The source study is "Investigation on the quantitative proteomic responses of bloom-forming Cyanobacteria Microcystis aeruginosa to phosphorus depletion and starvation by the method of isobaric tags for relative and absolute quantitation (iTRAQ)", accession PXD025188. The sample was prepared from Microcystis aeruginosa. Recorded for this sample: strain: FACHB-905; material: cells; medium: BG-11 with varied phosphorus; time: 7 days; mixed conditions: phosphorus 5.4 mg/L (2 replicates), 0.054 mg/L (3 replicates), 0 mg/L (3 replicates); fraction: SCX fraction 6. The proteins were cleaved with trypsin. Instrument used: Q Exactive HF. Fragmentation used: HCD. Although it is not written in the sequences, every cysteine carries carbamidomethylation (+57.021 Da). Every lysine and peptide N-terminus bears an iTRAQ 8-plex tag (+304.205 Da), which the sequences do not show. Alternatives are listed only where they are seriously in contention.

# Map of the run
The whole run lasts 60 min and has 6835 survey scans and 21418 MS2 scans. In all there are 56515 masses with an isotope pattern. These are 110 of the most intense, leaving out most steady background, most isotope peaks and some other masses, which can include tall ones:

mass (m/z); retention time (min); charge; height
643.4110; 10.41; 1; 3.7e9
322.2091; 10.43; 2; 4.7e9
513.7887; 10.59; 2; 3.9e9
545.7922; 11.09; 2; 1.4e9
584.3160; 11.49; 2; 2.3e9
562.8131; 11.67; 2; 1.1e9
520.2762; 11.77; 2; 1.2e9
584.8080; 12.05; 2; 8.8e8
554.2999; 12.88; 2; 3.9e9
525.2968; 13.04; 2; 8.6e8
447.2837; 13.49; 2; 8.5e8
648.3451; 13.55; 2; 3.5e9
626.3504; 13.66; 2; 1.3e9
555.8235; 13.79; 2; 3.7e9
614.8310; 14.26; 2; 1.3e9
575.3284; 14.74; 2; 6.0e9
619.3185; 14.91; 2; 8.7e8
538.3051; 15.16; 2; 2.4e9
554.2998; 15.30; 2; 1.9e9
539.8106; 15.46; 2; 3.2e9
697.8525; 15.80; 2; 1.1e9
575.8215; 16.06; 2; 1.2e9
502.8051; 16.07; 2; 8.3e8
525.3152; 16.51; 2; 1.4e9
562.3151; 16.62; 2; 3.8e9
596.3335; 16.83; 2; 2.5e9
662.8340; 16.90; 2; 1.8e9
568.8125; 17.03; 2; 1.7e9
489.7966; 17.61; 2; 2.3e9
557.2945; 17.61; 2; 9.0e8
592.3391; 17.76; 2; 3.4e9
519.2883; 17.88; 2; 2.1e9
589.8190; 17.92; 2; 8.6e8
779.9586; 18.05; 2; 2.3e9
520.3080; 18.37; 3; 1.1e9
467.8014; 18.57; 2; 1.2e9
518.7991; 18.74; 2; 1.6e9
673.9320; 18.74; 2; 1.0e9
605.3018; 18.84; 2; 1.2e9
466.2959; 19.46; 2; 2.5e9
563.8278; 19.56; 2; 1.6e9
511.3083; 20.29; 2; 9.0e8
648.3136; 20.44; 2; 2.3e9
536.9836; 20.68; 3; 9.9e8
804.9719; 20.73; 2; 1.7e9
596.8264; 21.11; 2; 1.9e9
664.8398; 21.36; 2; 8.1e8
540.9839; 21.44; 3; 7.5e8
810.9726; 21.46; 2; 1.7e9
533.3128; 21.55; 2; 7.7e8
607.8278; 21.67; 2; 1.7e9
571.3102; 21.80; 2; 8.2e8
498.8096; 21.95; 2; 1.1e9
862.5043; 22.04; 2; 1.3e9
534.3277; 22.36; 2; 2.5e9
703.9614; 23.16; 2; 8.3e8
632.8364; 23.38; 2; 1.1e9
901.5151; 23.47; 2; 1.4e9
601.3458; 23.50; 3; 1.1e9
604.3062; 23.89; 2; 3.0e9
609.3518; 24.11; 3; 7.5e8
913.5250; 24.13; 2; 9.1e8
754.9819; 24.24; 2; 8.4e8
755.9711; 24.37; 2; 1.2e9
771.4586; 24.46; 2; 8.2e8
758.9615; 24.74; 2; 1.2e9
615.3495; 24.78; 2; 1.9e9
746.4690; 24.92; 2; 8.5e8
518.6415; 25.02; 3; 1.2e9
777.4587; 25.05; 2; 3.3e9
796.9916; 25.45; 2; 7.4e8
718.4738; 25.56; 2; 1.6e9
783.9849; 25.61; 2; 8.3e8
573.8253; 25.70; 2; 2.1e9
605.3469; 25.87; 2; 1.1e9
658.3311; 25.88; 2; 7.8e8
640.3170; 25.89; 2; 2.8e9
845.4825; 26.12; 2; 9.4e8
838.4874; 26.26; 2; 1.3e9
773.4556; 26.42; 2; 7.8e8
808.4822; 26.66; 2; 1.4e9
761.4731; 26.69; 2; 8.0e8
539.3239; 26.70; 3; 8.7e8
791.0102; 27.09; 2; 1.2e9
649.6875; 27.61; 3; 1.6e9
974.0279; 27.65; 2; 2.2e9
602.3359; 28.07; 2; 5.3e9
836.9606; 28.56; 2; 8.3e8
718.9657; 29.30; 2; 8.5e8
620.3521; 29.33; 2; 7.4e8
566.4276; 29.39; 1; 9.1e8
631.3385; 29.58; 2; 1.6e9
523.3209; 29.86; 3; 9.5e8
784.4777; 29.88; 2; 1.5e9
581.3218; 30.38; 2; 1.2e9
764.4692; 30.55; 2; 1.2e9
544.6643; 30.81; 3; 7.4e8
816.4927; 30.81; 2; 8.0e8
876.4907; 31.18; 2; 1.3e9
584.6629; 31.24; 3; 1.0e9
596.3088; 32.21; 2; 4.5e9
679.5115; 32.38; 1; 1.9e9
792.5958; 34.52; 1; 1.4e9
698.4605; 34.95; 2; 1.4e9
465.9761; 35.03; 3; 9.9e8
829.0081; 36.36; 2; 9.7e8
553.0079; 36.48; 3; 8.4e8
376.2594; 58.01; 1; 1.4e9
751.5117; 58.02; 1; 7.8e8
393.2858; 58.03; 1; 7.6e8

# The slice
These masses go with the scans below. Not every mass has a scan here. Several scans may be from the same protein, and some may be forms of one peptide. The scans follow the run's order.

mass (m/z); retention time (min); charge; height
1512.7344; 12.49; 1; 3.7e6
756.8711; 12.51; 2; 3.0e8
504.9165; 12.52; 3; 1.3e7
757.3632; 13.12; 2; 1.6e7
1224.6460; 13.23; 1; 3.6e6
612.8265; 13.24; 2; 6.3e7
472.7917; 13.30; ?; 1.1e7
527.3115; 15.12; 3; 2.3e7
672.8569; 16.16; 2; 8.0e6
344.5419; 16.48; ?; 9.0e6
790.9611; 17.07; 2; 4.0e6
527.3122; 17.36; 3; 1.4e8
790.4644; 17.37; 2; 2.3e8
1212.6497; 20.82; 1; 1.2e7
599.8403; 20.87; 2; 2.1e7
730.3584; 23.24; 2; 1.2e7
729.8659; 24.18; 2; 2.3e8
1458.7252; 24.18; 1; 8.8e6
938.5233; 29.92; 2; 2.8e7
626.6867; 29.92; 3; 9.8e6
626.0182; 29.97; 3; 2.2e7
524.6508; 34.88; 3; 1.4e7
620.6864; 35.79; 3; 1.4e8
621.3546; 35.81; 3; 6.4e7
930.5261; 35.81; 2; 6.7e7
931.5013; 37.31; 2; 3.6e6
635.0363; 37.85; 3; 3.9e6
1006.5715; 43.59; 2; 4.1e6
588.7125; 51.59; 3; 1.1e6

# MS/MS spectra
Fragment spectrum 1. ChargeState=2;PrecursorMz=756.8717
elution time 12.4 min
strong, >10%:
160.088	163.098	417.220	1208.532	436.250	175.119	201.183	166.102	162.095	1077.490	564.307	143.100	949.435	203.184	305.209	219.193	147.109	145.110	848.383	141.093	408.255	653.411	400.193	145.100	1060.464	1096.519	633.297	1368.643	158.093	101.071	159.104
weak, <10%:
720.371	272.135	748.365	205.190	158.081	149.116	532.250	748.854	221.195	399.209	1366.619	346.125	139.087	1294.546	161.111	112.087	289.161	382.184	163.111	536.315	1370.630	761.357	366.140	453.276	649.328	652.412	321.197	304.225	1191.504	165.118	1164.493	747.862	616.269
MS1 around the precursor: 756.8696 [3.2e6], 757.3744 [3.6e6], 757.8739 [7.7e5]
Peaks accounted for:
| m/z | ion |
|---|---|
| 101.071 | imm(Q) |
| 112.087 | imm(R-NH3) |
| 158.093 | y1-NH3 |
| 175.119 | y1 |
| 272.135 | y2-NH3 |
| 289.161 | y2 |
| 399.209 | y3-H2O |
| 400.193 | y3-NH3 |
| 408.255 | a1 |
| 417.220 | y3 |
| 436.250 | b1 |
| 532.250 | y4 |
| 536.315 | a2 |
| 564.307 | b2 |
| 616.269 | y5-NH3 |
| 633.297 | y5 |
| 747.862 | prec-H2O 2+ |
| 748.365 | prec-NH3 2+ |
| 761.357 | y6 |
| 848.383 | y7 |
| 949.435 | y8 |
| 1060.464 | y9-NH3 |
| 1077.490 | y9 |
| 1096.519 | b7 |
What it could be:
- MQTSQTDQNR | 99%
From: Tic22-like protein (MAE_38380, B0JPT6)

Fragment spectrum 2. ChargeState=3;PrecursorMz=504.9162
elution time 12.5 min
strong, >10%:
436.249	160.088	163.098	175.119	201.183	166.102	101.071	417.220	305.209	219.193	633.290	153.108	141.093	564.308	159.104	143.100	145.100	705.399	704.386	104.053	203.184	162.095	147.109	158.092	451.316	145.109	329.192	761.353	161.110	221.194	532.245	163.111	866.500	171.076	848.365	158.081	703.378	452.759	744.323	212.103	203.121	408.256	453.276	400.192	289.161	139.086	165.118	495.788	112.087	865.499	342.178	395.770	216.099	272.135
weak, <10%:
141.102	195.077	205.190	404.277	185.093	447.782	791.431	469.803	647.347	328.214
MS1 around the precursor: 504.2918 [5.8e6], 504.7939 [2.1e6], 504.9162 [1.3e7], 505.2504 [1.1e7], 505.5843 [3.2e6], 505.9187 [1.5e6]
The same neutral mass as scan 1, at another charge and at about the same time. Recurring here: scan 1's b1, b2, y1, y2, y3, y4, y5 and y6.
Peaks accounted for:
| m/z | ion |
|---|---|
| 101.071 | imm(Q) |
| 104.053 | imm(M) |
| 112.087 | imm(R-NH3) |
| 158.092 | y1-NH3 |
| 175.119 | y1 |
| 272.135 | y2-NH3 |
| 289.161 | y2 |
| 400.192 | y3-NH3 |
| 408.256 | a1 |
| 417.220 | y3 |
| 436.249 | b1 |
| 532.245 | y4 |
| 564.308 | b2 |
| 633.290 | y5 |
| 647.347 | b3-H2O |
| 744.323 | y6-NH3 |
| 761.353 | y6 |
What it could be:
- MQTSQTDQNR | 99%
From: Tic22-like protein (MAE_38380, B0JPT6)

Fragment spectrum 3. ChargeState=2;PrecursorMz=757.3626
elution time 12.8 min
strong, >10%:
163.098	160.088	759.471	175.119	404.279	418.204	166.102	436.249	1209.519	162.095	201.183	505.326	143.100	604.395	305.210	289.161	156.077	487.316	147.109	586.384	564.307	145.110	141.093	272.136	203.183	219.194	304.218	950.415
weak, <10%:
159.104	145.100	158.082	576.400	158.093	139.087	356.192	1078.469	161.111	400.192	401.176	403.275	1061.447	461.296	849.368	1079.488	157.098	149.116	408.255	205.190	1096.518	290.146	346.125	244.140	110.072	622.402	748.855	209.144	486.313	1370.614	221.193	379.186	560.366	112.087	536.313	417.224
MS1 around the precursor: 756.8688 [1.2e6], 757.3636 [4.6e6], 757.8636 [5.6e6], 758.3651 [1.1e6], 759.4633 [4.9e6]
Compared with scan 1, this peptide measures about 0.98 Da heavier. The peaks in common include scan 1's b1, b2, b7, y1 and y2. Moved by the same mass: that scan's y3 to 418.204, y7 to 849.368, y8 to 950.415, y9 to 1078.469.
Peaks accounted for:
| m/z | ion |
|---|---|
| 112.087 | imm(R-NH3) |
| 158.093 | y1-NH3 |
| 175.119 | y1 |
| 272.136 | y2-NH3 |
| 289.161 | y2 |
| 305.210 | intact tag |
| 346.125 | internal-TDQ[+0.9840] |
| 400.192 | y3-H2O |
| 401.176 | y3-NH3 |
| 408.255 | a1 |
| 418.204 | y3 |
| 436.249 | b1 |
| 536.313 | a2 |
| 564.307 | b2 |
| 748.855 | prec-NH3 2+ |
| 849.368 | y7 |
| 950.415 | y8 |
| 1061.447 | y9-NH3 |
| 1078.469 | y9 |
| 1079.488 | b7-NH3 |
| 1096.518 | b7 |
What it could be:
- MQTSQTDQ[+0.9840]NR | 75%
- MQTSQTDQN[+0.9840]R | 20%
These differ only in where the modification sits.
From: Tic22-like protein (MAE_38380, B0JPT6)

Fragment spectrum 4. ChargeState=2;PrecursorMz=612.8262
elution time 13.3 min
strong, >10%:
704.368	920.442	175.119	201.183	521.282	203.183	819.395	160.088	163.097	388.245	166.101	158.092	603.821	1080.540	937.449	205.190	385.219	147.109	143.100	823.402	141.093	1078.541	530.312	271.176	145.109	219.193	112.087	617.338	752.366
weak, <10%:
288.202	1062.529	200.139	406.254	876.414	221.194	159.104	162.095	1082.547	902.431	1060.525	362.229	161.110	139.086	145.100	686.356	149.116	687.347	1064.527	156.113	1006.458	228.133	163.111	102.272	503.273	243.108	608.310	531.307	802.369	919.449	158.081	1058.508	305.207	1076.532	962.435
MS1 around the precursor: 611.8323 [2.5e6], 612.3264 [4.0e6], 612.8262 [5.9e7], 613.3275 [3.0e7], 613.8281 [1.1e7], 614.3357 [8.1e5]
Peaks accounted for:
| m/z | ion |
|---|---|
| 112.087 | imm(R-NH3) |
| 158.092 | y1-NH3 |
| 175.119 | y1 |
| 200.139 | internal-NL-CO |
| 228.133 | internal-NL |
| 243.108 | internal-GAN |
| 271.176 | y2-NH3 |
| 288.202 | y2 |
| 385.219 | y3-NH3 |
| 406.254 | b1 |
| 503.273 | b2-H2O |
| 521.282 | b2 |
| 530.312 | y5 |
| 603.821 | prec-H2O 2+ |
| 608.310 | b3 |
| 617.338 | y6 |
| 686.356 | y7-H2O |
| 687.347 | y7-NH3 |
| 704.368 | y7 |
| 752.366 | b5 |
| 802.369 | y8-NH3 |
| 819.395 | y8 |
| 823.402 | b6 |
| 919.449 | b7-H2O |
| 920.442 | b7-NH3 |
| 937.449 | b7 |
What it could be:
- TDSSGANLR | 99%
From: Uncharacterized protein (MAE_52050, B0JXY9)

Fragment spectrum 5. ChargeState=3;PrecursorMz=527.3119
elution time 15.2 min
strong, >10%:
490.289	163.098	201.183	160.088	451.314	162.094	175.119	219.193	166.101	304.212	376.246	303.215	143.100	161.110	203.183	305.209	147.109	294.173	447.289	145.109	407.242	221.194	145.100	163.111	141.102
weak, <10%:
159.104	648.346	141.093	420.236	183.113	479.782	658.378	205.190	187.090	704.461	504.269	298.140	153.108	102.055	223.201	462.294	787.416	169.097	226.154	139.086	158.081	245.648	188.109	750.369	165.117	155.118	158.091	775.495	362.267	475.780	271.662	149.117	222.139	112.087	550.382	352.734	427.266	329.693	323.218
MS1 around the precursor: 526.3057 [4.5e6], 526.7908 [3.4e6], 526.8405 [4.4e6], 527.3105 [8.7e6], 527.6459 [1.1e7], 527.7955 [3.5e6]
Peaks accounted for:
| m/z | ion |
|---|---|
| 102.055 | imm(E) |
| 298.140 | internal-PAE |
| 305.209 | intact tag |
| 352.734 | y4-H2O 2+ |
| 376.246 | b1 |
| 451.314 | y1 |
| 462.294 | a2 |
| 490.289 | b2 |
| 550.382 | y2 |
| 658.378 | b4 |
| 704.461 | y4-H2O |
| 775.495 | y5-H2O |
| 787.416 | b5 |
What it could be:
- ANPAEAATVK | 99%
From: Tic22-like protein (MAE_38380, B0JPT6)

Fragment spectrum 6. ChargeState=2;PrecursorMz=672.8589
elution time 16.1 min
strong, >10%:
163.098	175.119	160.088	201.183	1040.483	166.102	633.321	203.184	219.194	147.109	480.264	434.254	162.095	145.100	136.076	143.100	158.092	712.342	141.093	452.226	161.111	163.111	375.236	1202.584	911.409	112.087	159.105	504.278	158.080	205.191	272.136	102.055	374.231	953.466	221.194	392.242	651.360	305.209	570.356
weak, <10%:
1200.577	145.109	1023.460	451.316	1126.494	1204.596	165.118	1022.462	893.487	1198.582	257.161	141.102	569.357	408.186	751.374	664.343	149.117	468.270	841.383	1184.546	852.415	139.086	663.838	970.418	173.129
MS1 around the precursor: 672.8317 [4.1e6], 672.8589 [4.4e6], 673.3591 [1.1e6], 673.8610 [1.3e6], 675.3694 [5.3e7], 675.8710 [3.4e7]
Peaks accounted for:
| m/z | ion |
|---|---|
| 102.055 | imm(E) |
| 112.087 | imm(R-NH3) |
| 136.076 | imm(Y) |
| 158.092 | y1-NH3 |
| 175.119 | y1 |
| 272.136 | y2-NH3 |
| 392.242 | b1 |
| 452.226 | y3 |
| 651.360 | b4 |
| 664.343 | prec-NH3 2+ |
| 751.374 | y6 |
| 852.415 | y7 |
| 893.487 | b6 |
| 953.466 | y8 |
What it could be:
- STTGIEYNR | 85%
From: DNA repair protein RadA (radA, B0JG32)

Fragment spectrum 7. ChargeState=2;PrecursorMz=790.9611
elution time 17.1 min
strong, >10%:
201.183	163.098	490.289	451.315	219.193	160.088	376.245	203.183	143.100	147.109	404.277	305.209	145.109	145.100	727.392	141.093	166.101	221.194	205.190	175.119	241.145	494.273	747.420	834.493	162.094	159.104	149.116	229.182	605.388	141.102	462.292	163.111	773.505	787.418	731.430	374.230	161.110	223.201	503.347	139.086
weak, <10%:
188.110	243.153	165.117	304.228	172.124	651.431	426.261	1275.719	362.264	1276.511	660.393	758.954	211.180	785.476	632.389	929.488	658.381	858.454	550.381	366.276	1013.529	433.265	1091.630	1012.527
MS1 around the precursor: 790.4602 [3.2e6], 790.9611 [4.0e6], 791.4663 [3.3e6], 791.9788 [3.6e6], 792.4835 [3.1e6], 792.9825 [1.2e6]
Peaks accounted for:
| m/z | ion |
|---|---|
| 305.209 | intact tag |
| 376.245 | b1 |
| 451.315 | y1 |
| 462.292 | a2 |
| 490.289 | b2 |
| 550.381 | y2 |
| 651.431 | y3 |
| 658.381 | b4 |
| 787.418 | b5 |
| 858.454 | b6 |
| 929.488 | b7 |
| 1012.527 | b8-H2O |
| 1013.529 | b8-H2O iso1 |
What it could be:
- ANPAEAATVK isolated at M+1 | 99%
From: Tic22-like protein (MAE_38380, B0JPT6)

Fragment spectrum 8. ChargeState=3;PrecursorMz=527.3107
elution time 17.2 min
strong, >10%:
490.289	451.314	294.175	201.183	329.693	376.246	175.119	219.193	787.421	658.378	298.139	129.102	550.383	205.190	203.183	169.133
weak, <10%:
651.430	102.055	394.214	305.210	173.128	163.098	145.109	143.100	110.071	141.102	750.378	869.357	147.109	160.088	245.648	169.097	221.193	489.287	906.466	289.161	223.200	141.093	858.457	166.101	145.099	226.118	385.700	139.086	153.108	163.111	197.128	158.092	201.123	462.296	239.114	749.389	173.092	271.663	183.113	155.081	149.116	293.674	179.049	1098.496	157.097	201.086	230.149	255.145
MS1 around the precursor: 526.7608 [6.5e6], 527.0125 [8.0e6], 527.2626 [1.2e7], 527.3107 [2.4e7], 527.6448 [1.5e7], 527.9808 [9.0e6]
The same precursor as scan 5, but 2 min later. The peaks in common include scan 5's b1, b2, b4, b5, y1 and y2.
Peaks accounted for:
| m/z | ion |
|---|---|
| 102.055 | imm(E) |
| 298.139 | internal-PAE |
| 305.210 | intact tag |
| 376.246 | b1 |
| 451.314 | y1 |
| 462.296 | a2 |
| 490.289 | b2 |
| 550.383 | y2 |
| 651.430 | y3 |
| 658.378 | b4 |
| 787.421 | b5 |
| 858.457 | b6 |
What it could be:
- ANPAEAATVK | 99%
From: Tic22-like protein (MAE_38380, B0JPT6)

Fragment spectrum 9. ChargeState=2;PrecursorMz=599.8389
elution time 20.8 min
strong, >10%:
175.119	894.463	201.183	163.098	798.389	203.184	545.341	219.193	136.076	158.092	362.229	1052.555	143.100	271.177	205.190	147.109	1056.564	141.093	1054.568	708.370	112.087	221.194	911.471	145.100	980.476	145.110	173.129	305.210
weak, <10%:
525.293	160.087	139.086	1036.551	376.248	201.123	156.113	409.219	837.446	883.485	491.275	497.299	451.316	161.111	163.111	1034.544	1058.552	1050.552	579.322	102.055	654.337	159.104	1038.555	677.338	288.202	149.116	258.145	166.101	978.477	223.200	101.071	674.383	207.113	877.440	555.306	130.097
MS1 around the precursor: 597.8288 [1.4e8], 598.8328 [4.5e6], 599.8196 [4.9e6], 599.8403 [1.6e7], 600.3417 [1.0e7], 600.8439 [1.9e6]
Peaks accounted for:
| m/z | ion |
|---|---|
| 102.055 | imm(E) |
| 112.087 | imm(R-NH3) |
| 136.076 | imm(Y) |
| 158.092 | y1-NH3 |
| 175.119 | y1 |
| 258.145 | internal-SGL |
| 271.177 | y2-NH3 |
| 288.202 | y2 |
| 305.210 | intact tag |
| 362.229 | b1 |
| 497.299 | a2 |
| 525.293 | b2 |
| 545.341 | y5 |
| 654.337 | b3 |
| 674.383 | y6 |
| 798.389 | b5 |
| 837.446 | y7 |
| 883.485 | a6 |
| 911.471 | b6 |
What it could be:
- GYESGLIR | 99%
From: Tocopherol O-methyltransferase (MAE_24880, B0JHF8)

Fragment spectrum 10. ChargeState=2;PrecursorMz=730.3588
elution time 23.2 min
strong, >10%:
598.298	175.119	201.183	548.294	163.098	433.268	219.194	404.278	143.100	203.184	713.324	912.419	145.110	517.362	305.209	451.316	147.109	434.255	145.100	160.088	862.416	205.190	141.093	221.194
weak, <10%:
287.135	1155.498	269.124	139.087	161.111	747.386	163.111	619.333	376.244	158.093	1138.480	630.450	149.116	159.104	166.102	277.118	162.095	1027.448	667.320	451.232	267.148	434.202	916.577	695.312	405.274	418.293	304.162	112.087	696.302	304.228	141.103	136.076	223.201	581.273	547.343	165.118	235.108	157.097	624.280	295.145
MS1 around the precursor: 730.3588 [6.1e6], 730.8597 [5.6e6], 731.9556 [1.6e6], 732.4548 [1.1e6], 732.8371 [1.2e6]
Peaks accounted for:
| m/z | ion |
|---|---|
| 112.087 | imm(R-NH3) |
| 158.093 | y1-NH3 |
| 175.119 | y1 |
| 267.148 | internal-FF-CO |
| 277.118 | internal-FE |
| 287.135 | y2-NH3 |
| 295.145 | internal-FF |
| 304.162 | y2 |
| 405.274 | a1 |
| 433.268 | b1 |
| 434.202 | y3-NH3 |
| 451.232 | y3 |
| 548.294 | b2 |
| 581.273 | y4-NH3 |
| 598.298 | y4 |
| 619.333 | b3 |
| 695.312 | y5-H2O |
| 696.302 | y5-NH3 |
| 713.324 | y5 |
| 747.386 | b4 |
| 862.416 | b5 |
| 912.419 | y7 |
| 1027.448 | y8 |
What it could be:
- QDAQN[+0.9840]FFER | 99%
From: Tic22-like protein (MAE_38380, B0JPT6)

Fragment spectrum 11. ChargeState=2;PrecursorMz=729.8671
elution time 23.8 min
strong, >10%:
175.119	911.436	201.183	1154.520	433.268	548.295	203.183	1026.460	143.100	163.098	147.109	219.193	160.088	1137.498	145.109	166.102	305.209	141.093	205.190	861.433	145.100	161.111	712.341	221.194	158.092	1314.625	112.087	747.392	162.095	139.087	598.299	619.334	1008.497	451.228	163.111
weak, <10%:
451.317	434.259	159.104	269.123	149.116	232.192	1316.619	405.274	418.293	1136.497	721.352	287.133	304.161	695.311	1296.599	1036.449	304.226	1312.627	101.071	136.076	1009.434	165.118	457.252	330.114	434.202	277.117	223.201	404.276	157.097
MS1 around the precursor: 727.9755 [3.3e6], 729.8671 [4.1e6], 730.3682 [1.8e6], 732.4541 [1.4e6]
Against scan 10, the neutral mass is about 0.98 Da lighter. Recurring here: that scan's b1, b2, b3, b4, y1, y2, y3 and y4. Moved by the same mass: scan 10's b5 to 861.433, y5 to 712.341, y7 to 911.436, y8 to 1026.460.
Peaks accounted for:
| m/z | ion |
|---|---|
| 101.071 | imm(Q) |
| 112.087 | imm(R-NH3) |
| 158.092 | y1-NH3 |
| 175.119 | y1 |
| 287.133 | y2-NH3 |
| 304.161 | y2 |
| 405.274 | a1 |
| 433.268 | b1 |
| 434.202 | y3-NH3 |
| 451.228 | y3 |
| 548.295 | b2 |
| 598.299 | y4 |
| 619.334 | b3 |
| 695.311 | y5-NH3 |
| 712.341 | y5 |
| 721.352 | prec-NH3 2+ |
| 747.392 | b4 |
| 861.433 | b5 |
| 911.436 | y7 |
| 1008.497 | b6 |
| 1009.434 | y8-NH3 |
| 1026.460 | y8 |
What it could be:
- QDAQNFFER | 99%
From: Tic22-like protein (MAE_38380, B0JPT6)

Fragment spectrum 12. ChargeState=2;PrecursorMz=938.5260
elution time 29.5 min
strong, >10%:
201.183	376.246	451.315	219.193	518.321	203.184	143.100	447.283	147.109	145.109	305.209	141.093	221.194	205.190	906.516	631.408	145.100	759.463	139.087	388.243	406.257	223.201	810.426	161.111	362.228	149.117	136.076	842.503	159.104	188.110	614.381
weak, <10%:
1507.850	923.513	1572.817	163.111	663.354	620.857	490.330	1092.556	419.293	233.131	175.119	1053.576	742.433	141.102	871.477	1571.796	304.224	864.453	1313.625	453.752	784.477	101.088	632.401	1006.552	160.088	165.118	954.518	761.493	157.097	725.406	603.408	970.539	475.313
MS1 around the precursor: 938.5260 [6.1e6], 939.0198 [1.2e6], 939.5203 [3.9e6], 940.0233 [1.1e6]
Peaks accounted for:
| m/z | ion |
|---|---|
| 136.076 | imm(Y) |
| 305.209 | intact tag |
| 376.246 | b1 |
| 419.293 | a2 |
| 447.283 | b2 |
| 451.315 | y1 |
| 490.330 | a3 |
| 518.321 | b3 |
| 603.408 | a4 |
| 614.381 | y2 |
| 631.408 | b4 |
| 725.406 | y3-NH3 |
| 742.433 | y3 |
| 759.463 | b5 |
| 842.503 | b6-CH4SO |
| 871.477 | y4 |
| 906.516 | prec-CH4SO 2+ |
| 970.539 | y5 |
| 1053.576 | y6-CH4SO |
What it could be:
- AAALQM[+15.9949]VEQYK | 99%
From: Tic22-like protein (MAE_38380, B0JPT6)

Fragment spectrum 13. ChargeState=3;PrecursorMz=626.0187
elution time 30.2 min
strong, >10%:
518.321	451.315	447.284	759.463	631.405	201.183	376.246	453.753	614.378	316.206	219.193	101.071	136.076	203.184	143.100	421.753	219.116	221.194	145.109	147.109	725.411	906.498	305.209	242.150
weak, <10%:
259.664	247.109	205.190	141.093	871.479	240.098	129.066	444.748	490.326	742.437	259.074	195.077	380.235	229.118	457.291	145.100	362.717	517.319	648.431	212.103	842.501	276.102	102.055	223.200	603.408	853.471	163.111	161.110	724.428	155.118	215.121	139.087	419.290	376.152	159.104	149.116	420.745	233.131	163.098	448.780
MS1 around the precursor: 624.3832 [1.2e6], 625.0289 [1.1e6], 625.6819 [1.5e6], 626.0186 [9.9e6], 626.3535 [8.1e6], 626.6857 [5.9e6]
Same neutral mass as scan 12, in a different charge state. Shared peaks include scan 12's b2, b3, b4, b5, y1, y2, y3 and y4.
Peaks accounted for:
| m/z | ion |
|---|---|
| 101.071 | imm(Q) |
| 102.055 | imm(E) |
| 136.076 | imm(Y) |
| 219.116 | internal-M[+15.9949]V-CO |
| 229.118 | internal-VE |
| 242.150 | internal-LQ |
| 247.109 | internal-M[+15.9949]V |
| 276.102 | internal-QM[+15.9949] |
| 305.209 | intact tag |
| 376.152 | internal-M[+15.9949]VE |
| 376.246 | b1 |
| 419.290 | a2 |
| 447.284 | b2 |
| 451.315 | y1 |
| 490.326 | a3 |
| 518.321 | b3 |
| 603.408 | a4 |
| 614.378 | y2 |
| 631.405 | b4 |
| 724.428 | y3-H2O |
| 725.411 | y3-NH3 |
| 742.437 | y3 |
| 759.463 | b5 |
| 842.501 | b6-CH4SO |
| 853.471 | y4-H2O |
| 871.479 | y4 |
| 906.498 | b6 |
What it could be:
- AAALQM[+15.9949]VEQYK | 99%
From: Tic22-like protein (MAE_38380, B0JPT6)

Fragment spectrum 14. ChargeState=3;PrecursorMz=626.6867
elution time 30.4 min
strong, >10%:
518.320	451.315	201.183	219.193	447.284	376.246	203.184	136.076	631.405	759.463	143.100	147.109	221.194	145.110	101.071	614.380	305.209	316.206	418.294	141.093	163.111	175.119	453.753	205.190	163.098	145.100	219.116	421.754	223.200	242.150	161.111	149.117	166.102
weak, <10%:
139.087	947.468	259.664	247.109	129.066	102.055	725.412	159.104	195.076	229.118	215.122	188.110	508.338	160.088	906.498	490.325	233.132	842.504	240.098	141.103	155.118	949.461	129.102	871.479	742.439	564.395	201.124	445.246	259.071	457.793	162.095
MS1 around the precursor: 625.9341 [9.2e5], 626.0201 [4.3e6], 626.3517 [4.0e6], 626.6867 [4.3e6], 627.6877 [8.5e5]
Peaks accounted for:
| m/z | ion |
|---|---|
| 101.071 | imm(Q) |
| 102.055 | imm(E) |
| 136.076 | imm(Y) |
| 305.209 | intact tag |
| 376.246 | b1 |
| 447.284 | b2 |
| 451.315 | y1 |
| 490.325 | a3 |
| 518.320 | b3 |
| 614.380 | y2 |
| 631.405 | b4 |
| 725.412 | y3-NH3 |
| 742.439 | y3 |
| 759.463 | b5 |
| 842.504 | b6-CH4SO |
| 871.479 | y4 |
| 906.498 | b6 |
What it could be:
- AAALQM[+15.9949]VEQYK isolated at M+2 | 99%
From: Tic22-like protein (MAE_38380, B0JPT6)

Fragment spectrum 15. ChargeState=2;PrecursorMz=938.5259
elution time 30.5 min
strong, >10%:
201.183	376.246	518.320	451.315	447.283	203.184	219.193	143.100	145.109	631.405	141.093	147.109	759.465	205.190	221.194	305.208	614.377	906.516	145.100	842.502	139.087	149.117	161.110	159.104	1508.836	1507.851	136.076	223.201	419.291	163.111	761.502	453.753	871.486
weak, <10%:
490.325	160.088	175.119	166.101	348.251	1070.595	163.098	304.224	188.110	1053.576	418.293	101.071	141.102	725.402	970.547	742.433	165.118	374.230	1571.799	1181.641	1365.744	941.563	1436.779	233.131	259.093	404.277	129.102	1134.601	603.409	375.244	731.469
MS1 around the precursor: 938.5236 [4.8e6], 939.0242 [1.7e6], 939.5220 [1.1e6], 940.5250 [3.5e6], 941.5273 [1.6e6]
The same precursor as scan 12. Shared peaks include scan 12's b3, b4, b5, y1, y2, y3, y4 and y5.
Peaks accounted for:
| m/z | ion |
|---|---|
| 101.071 | imm(Q) |
| 136.076 | imm(Y) |
| 305.208 | intact tag |
| 348.251 | a1 |
| 376.246 | b1 |
| 419.291 | a2 |
| 447.283 | b2 |
| 451.315 | y1 |
| 490.325 | a3 |
| 518.320 | b3 |
| 603.409 | a4 |
| 614.377 | y2 |
| 631.405 | b4 |
| 725.402 | y3-NH3 |
| 731.469 | a5 |
| 742.433 | y3 |
| 759.465 | b5 |
| 842.502 | b6-CH4SO |
| 871.486 | y4 |
| 906.516 | prec-CH4SO 2+ |
| 941.563 | b7-CH4SO |
| 970.547 | y5 |
| 1053.576 | y6-CH4SO |
| 1134.601 | b8 |
| 1181.641 | y7-CH4SO |
What it could be:
- AAALQM[+15.9949]VEQYK | 99%
From: Tic22-like protein (MAE_38380, B0JPT6)

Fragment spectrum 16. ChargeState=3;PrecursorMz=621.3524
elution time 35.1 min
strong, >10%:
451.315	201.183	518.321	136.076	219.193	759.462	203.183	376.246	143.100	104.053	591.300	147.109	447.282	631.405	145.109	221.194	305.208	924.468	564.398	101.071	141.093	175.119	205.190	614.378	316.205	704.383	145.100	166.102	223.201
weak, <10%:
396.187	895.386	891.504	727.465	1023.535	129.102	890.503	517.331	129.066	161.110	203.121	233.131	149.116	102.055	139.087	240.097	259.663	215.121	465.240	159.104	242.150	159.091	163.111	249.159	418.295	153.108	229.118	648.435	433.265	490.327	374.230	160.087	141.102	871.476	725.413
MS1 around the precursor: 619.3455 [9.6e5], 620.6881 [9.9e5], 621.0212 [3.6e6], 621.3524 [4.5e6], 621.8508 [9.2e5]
Peaks accounted for:
| m/z | ion |
|---|---|
| 101.071 | imm(Q) |
| 102.055 | imm(E) |
| 104.053 | imm(M) |
| 136.076 | imm(Y) |
| 305.208 | intact tag |
| 376.246 | b1 |
| 447.282 | b2 |
| 451.315 | y1 |
| 490.327 | a3 |
| 518.321 | b3 |
| 614.378 | y2 |
| 631.405 | b4 |
| 725.413 | y3-NH3 |
| 759.462 | b5 |
| 871.476 | y4 |
| 890.503 | b6 |
| 891.504 | b6 iso1 |
What it could be:
- AAALQMVEQYK isolated at M+2 | 99%
From: Tic22-like protein (MAE_38380, B0JPT6)

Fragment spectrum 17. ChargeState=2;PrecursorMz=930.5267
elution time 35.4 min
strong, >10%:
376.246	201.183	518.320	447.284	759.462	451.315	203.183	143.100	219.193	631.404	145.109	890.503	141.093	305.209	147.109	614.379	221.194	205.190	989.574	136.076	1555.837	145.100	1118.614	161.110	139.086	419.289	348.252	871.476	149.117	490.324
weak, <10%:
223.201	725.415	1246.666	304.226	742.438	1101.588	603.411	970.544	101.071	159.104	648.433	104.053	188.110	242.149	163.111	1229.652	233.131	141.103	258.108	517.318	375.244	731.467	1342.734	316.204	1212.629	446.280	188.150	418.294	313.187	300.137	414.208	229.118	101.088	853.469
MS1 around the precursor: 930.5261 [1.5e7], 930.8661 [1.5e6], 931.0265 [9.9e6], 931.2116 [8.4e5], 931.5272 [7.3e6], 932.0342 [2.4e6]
Compared with scan 13, the neutral mass is about 16.00 Da lighter. The peaks in common include that scan's b2, b3, b4, b5, y1, y2, y3 and y4. Moved by the same mass: that scan's b6 to 890.503.
Peaks accounted for:
| m/z | ion |
|---|---|
| 101.071 | imm(Q) |
| 104.053 | imm(M) |
| 136.076 | imm(Y) |
| 229.118 | internal-VE |
| 242.149 | internal-LQ |
| 258.108 | internal-EQ |
| 305.209 | intact tag |
| 313.187 | internal-ALQ |
| 348.252 | a1 |
| 376.246 | b1 |
| 419.289 | a2 |
| 447.284 | b2 |
| 451.315 | y1 |
| 490.324 | a3 |
| 518.320 | b3 |
| 603.411 | a4 |
| 614.379 | y2 |
| 631.404 | b4 |
| 725.415 | y3-NH3 |
| 731.467 | a5 |
| 742.438 | y3 |
| 759.462 | b5 |
| 853.469 | y4-H2O |
| 871.476 | y4 |
| 890.503 | b6 |
| 970.544 | y5 |
| 989.574 | b7 |
| 1101.588 | y6 |
| 1118.614 | b8 |
| 1212.629 | y7-NH3 |
| 1229.652 | y7 |
| 1246.666 | b9 |
| 1342.734 | y8 |
What it could be:
- AAALQMVEQYK | 99%
From: Tic22-like protein (MAE_38380, B0JPT6)

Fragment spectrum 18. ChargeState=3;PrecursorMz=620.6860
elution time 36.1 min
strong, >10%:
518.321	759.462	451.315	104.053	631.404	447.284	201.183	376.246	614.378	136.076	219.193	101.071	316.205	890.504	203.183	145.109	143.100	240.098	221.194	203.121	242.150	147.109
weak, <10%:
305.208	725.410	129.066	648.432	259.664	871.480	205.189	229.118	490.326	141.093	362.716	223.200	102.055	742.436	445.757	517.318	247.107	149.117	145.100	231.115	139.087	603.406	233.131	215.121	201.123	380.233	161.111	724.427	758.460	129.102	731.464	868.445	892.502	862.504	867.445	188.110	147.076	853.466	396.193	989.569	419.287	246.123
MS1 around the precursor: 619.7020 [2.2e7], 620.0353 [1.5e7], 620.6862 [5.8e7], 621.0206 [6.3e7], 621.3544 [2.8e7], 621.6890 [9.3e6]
Same neutral mass as scan 17, in a different charge state. The peaks in common include scan 17's b4, b5, b6, b7, y1, y2, y3 and y4.
Peaks accounted for:
| m/z | ion |
|---|---|
| 101.071 | imm(Q) |
| 102.055 | imm(E) |
| 104.053 | imm(M) |
| 136.076 | imm(Y) |
| 201.123 | internal-VE-CO |
| 203.121 | internal-MV-CO |
| 229.118 | internal-VE |
| 231.115 | internal-MV |
| 242.150 | internal-LQ |
| 376.246 | b1 |
| 419.287 | a2 |
| 447.284 | b2 |
| 451.315 | y1 |
| 490.326 | a3 |
| 518.321 | b3 |
| 603.406 | a4 |
| 614.378 | y2 |
| 631.404 | b4 |
| 724.427 | y3-H2O |
| 725.410 | y3-NH3 |
| 731.464 | a5 |
| 742.436 | y3 |
| 759.462 | b5 |
| 853.466 | y4-H2O |
| 862.504 | a6 |
| 871.480 | y4 |
| 890.504 | b6 |
| 989.569 | b7 |
What it could be:
- AAALQMVEQYK | 99%
From: Tic22-like protein (MAE_38380, B0JPT6)

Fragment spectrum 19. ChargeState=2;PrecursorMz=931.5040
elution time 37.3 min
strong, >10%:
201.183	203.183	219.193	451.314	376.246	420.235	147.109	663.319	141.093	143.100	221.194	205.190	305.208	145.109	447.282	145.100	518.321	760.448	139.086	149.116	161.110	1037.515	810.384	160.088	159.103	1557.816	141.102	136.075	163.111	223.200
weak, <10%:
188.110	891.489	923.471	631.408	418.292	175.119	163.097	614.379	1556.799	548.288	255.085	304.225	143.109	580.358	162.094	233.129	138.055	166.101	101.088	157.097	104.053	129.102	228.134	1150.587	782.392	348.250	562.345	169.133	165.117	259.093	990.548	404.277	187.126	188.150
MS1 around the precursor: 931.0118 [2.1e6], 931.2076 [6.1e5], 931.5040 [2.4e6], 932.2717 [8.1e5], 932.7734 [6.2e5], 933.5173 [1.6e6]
Relative to scan 17, the neutral mass is about 1.95 Da heavier. Shared peaks include that scan's b1, b2, b3, b4, y1 and y2.
Peaks accounted for:
| m/z | ion |
|---|---|
| 104.053 | imm(M) |
| 136.075 | imm(Y) |
| 305.208 | intact tag |
| 348.250 | a1 |
| 376.246 | b1 |
| 447.282 | b2 |
| 451.314 | y1 |
| 518.321 | b3 |
| 614.379 | y2 |
| 631.408 | b4 |
| 760.448 | b5 |
| 891.489 | b6 |
| 990.548 | b7 |
What it could be:
- AAALQ[+0.9840]MVEQ[+0.9840]YK | 70%
- AAALQ[+0.9840]MVEQYK isolated at M+1 | 25%
The 1 Da shift has two readings: isotope or deamidation.
From: Tic22-like protein (MAE_38380, B0JPT6)

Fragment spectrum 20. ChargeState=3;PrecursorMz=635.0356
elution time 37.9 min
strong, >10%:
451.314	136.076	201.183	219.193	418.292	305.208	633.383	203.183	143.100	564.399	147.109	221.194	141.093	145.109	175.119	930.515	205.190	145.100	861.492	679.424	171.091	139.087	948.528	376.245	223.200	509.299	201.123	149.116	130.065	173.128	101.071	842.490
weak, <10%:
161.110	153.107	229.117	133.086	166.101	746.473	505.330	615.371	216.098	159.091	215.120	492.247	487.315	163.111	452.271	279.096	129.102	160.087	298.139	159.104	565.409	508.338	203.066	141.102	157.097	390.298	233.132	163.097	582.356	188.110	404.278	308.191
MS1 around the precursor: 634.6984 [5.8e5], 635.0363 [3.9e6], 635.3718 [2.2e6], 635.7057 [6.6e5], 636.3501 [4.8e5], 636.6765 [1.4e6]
Peaks accounted for:
| m/z | ion |
|---|---|
| 101.071 | imm(Q) |
| 136.076 | imm(Y) |
| 305.208 | intact tag |
| 390.298 | a1 |
| 418.292 | b1 |
| 451.314 | y1 |
| 487.315 | b2-H2O |
| 505.330 | b2 |
| 564.399 | y2 |
| 615.371 | b3-H2O |
| 633.383 | b3 |
| 679.424 | y3 |
| 746.473 | b4 |
| 842.490 | y4 |
| 861.492 | b5 |
| 930.515 | b6-H2O |
| 948.528 | b6 |
What it could be:
- ISQIDSLYDLK | 99%
From: Uncharacterized protein (MAE_06660, B0JPH7)

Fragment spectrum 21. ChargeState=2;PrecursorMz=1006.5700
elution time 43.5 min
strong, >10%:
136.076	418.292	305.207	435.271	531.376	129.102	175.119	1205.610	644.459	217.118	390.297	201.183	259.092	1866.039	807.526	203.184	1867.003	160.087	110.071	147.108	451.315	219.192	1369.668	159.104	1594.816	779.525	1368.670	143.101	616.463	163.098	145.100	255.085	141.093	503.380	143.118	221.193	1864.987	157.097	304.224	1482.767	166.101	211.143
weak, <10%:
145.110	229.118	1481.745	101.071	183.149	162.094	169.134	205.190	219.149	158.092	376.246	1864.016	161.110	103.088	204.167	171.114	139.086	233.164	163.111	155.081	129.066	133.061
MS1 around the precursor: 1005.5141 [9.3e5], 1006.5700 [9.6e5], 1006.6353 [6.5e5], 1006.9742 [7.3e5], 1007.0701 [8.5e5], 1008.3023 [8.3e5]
Peaks accounted for:
| m/z | ion |
|---|---|
| 101.071 | imm(Q) |
| 136.076 | imm(Y) |
| 158.092 | y1-NH3 |
| 175.119 | y1 |
| 229.118 | internal-ID |
| 390.297 | a1 |
| 418.292 | b1 |
| 435.271 | y3 |
| 503.380 | a2 |
| 531.376 | b2 |
| 616.463 | a3 |
| 644.459 | b3 |
| 779.525 | a4 |
| 807.526 | b4 |
| 1205.610 | y10 |
| 1368.670 | y11 |
| 1369.668 | y11 iso1 |
| 1481.745 | y12 |
| 1594.816 | y13 |
What it could be:
- ILLYPSQETIDFIR | 80%
From: Tic22-like protein (MAE_38380, B0JPT6), if the peptide is right

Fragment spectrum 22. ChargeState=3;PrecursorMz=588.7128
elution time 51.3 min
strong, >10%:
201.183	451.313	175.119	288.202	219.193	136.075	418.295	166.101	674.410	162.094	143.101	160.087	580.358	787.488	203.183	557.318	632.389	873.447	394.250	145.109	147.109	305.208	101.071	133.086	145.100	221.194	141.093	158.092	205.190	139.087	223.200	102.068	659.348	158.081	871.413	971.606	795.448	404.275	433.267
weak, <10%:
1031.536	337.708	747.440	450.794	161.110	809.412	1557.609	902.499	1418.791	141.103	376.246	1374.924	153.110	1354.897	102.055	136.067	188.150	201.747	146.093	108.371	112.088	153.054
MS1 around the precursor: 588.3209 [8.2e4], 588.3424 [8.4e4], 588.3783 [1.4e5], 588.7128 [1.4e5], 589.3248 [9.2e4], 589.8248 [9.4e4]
Peaks accounted for:
| m/z | ion |
|---|---|
| 101.071 | imm(Q) |
| 102.055 | imm(E) |
| 305.208 | intact tag |
| 418.295 | b1 |
| 451.313 | y1 |
| 580.358 | y2 |
| 674.410 | b3 |
| 787.488 | b4 |
| 971.606 | b6 |
What it could be:
- LQQILAVLEK isolated at M+1 | 99%
From: DNA repair protein RadA (radA, B0JG32)

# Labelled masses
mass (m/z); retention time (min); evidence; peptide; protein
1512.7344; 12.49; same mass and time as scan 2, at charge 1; MQTSQTDQNR; Tic22-like protein (B0JPT6)
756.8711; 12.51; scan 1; MQTSQTDQNR; Tic22-like protein (B0JPT6)
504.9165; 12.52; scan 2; MQTSQTDQNR; Tic22-like protein (B0JPT6)
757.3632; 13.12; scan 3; MQTSQTDQ[+0.9840]NR (site uncertain); Tic22-like protein (B0JPT6)
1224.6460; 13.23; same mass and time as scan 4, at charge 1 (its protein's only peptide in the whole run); TDSSGANLR; Uncharacterized protein (B0JXY9) (rests on one peptide)
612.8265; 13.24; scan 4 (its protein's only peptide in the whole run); TDSSGANLR; Uncharacterized protein (B0JXY9) (rests on one peptide)
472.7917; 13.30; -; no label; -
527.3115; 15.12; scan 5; ANPAEAATVK; Tic22-like protein (B0JPT6)
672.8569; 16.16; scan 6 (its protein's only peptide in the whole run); STTGIEYNR; radA (rests on one peptide)
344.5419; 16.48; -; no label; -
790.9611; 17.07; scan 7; ANPAEAATVK isolated at M+1; Tic22-like protein (B0JPT6)
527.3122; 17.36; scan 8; ANPAEAATVK; Tic22-like protein (B0JPT6)
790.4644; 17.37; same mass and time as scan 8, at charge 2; ANPAEAATVK; Tic22-like protein (B0JPT6)
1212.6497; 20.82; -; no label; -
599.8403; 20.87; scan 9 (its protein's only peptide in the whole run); GYESGLIR; Tocopherol O-methyltransferase (B0JHF8) (rests on one peptide)
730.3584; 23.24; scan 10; QDAQN[+0.9840]FFER; Tic22-like protein (B0JPT6)
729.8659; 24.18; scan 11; QDAQNFFER; Tic22-like protein (B0JPT6)
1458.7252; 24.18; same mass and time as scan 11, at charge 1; QDAQNFFER; Tic22-like protein (B0JPT6)
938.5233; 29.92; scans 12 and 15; AAALQM[+15.9949]VEQYK; Tic22-like protein (B0JPT6)
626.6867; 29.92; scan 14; AAALQM[+15.9949]VEQYK isolated at M+2; Tic22-like protein (B0JPT6)
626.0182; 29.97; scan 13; AAALQM[+15.9949]VEQYK; Tic22-like protein (B0JPT6)
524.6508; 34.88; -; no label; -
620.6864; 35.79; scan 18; AAALQMVEQYK; Tic22-like protein (B0JPT6)
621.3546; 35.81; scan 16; AAALQMVEQYK isolated at M+2; Tic22-like protein (B0JPT6)
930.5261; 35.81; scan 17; AAALQMVEQYK; Tic22-like protein (B0JPT6)
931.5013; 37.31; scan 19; AAALQ[+0.9840]MVEQ[+0.9840]YK (uncertain); Tic22-like protein (B0JPT6)
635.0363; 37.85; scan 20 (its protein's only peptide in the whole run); ISQIDSLYDLK; Uncharacterized protein (B0JPH7) (rests on one peptide)
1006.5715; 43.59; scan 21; ILLYPSQETIDFIR (uncertain); Tic22-like protein (B0JPT6), if the peptide is right
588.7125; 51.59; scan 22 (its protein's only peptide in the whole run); LQQILAVLEK isolated at M+1; radA (rests on one peptide)

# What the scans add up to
- Scans 1, 2, 3, 5, 7, 8, 10, 11, 12, 13, 14, 15, 16, 17, 18 and 19: 4 peptides of Tic22-like protein (MAE_38380, B0JPT6). These scans cover residues 58-66, 91-100, 161-171 and 173-182 of its 249 residues. Scan 21 may belong here too.
- Scans 6 and 22: 2 peptides of DNA repair protein RadA (radA, B0JG32). These scans cover residues 361-379 of its 508 residues.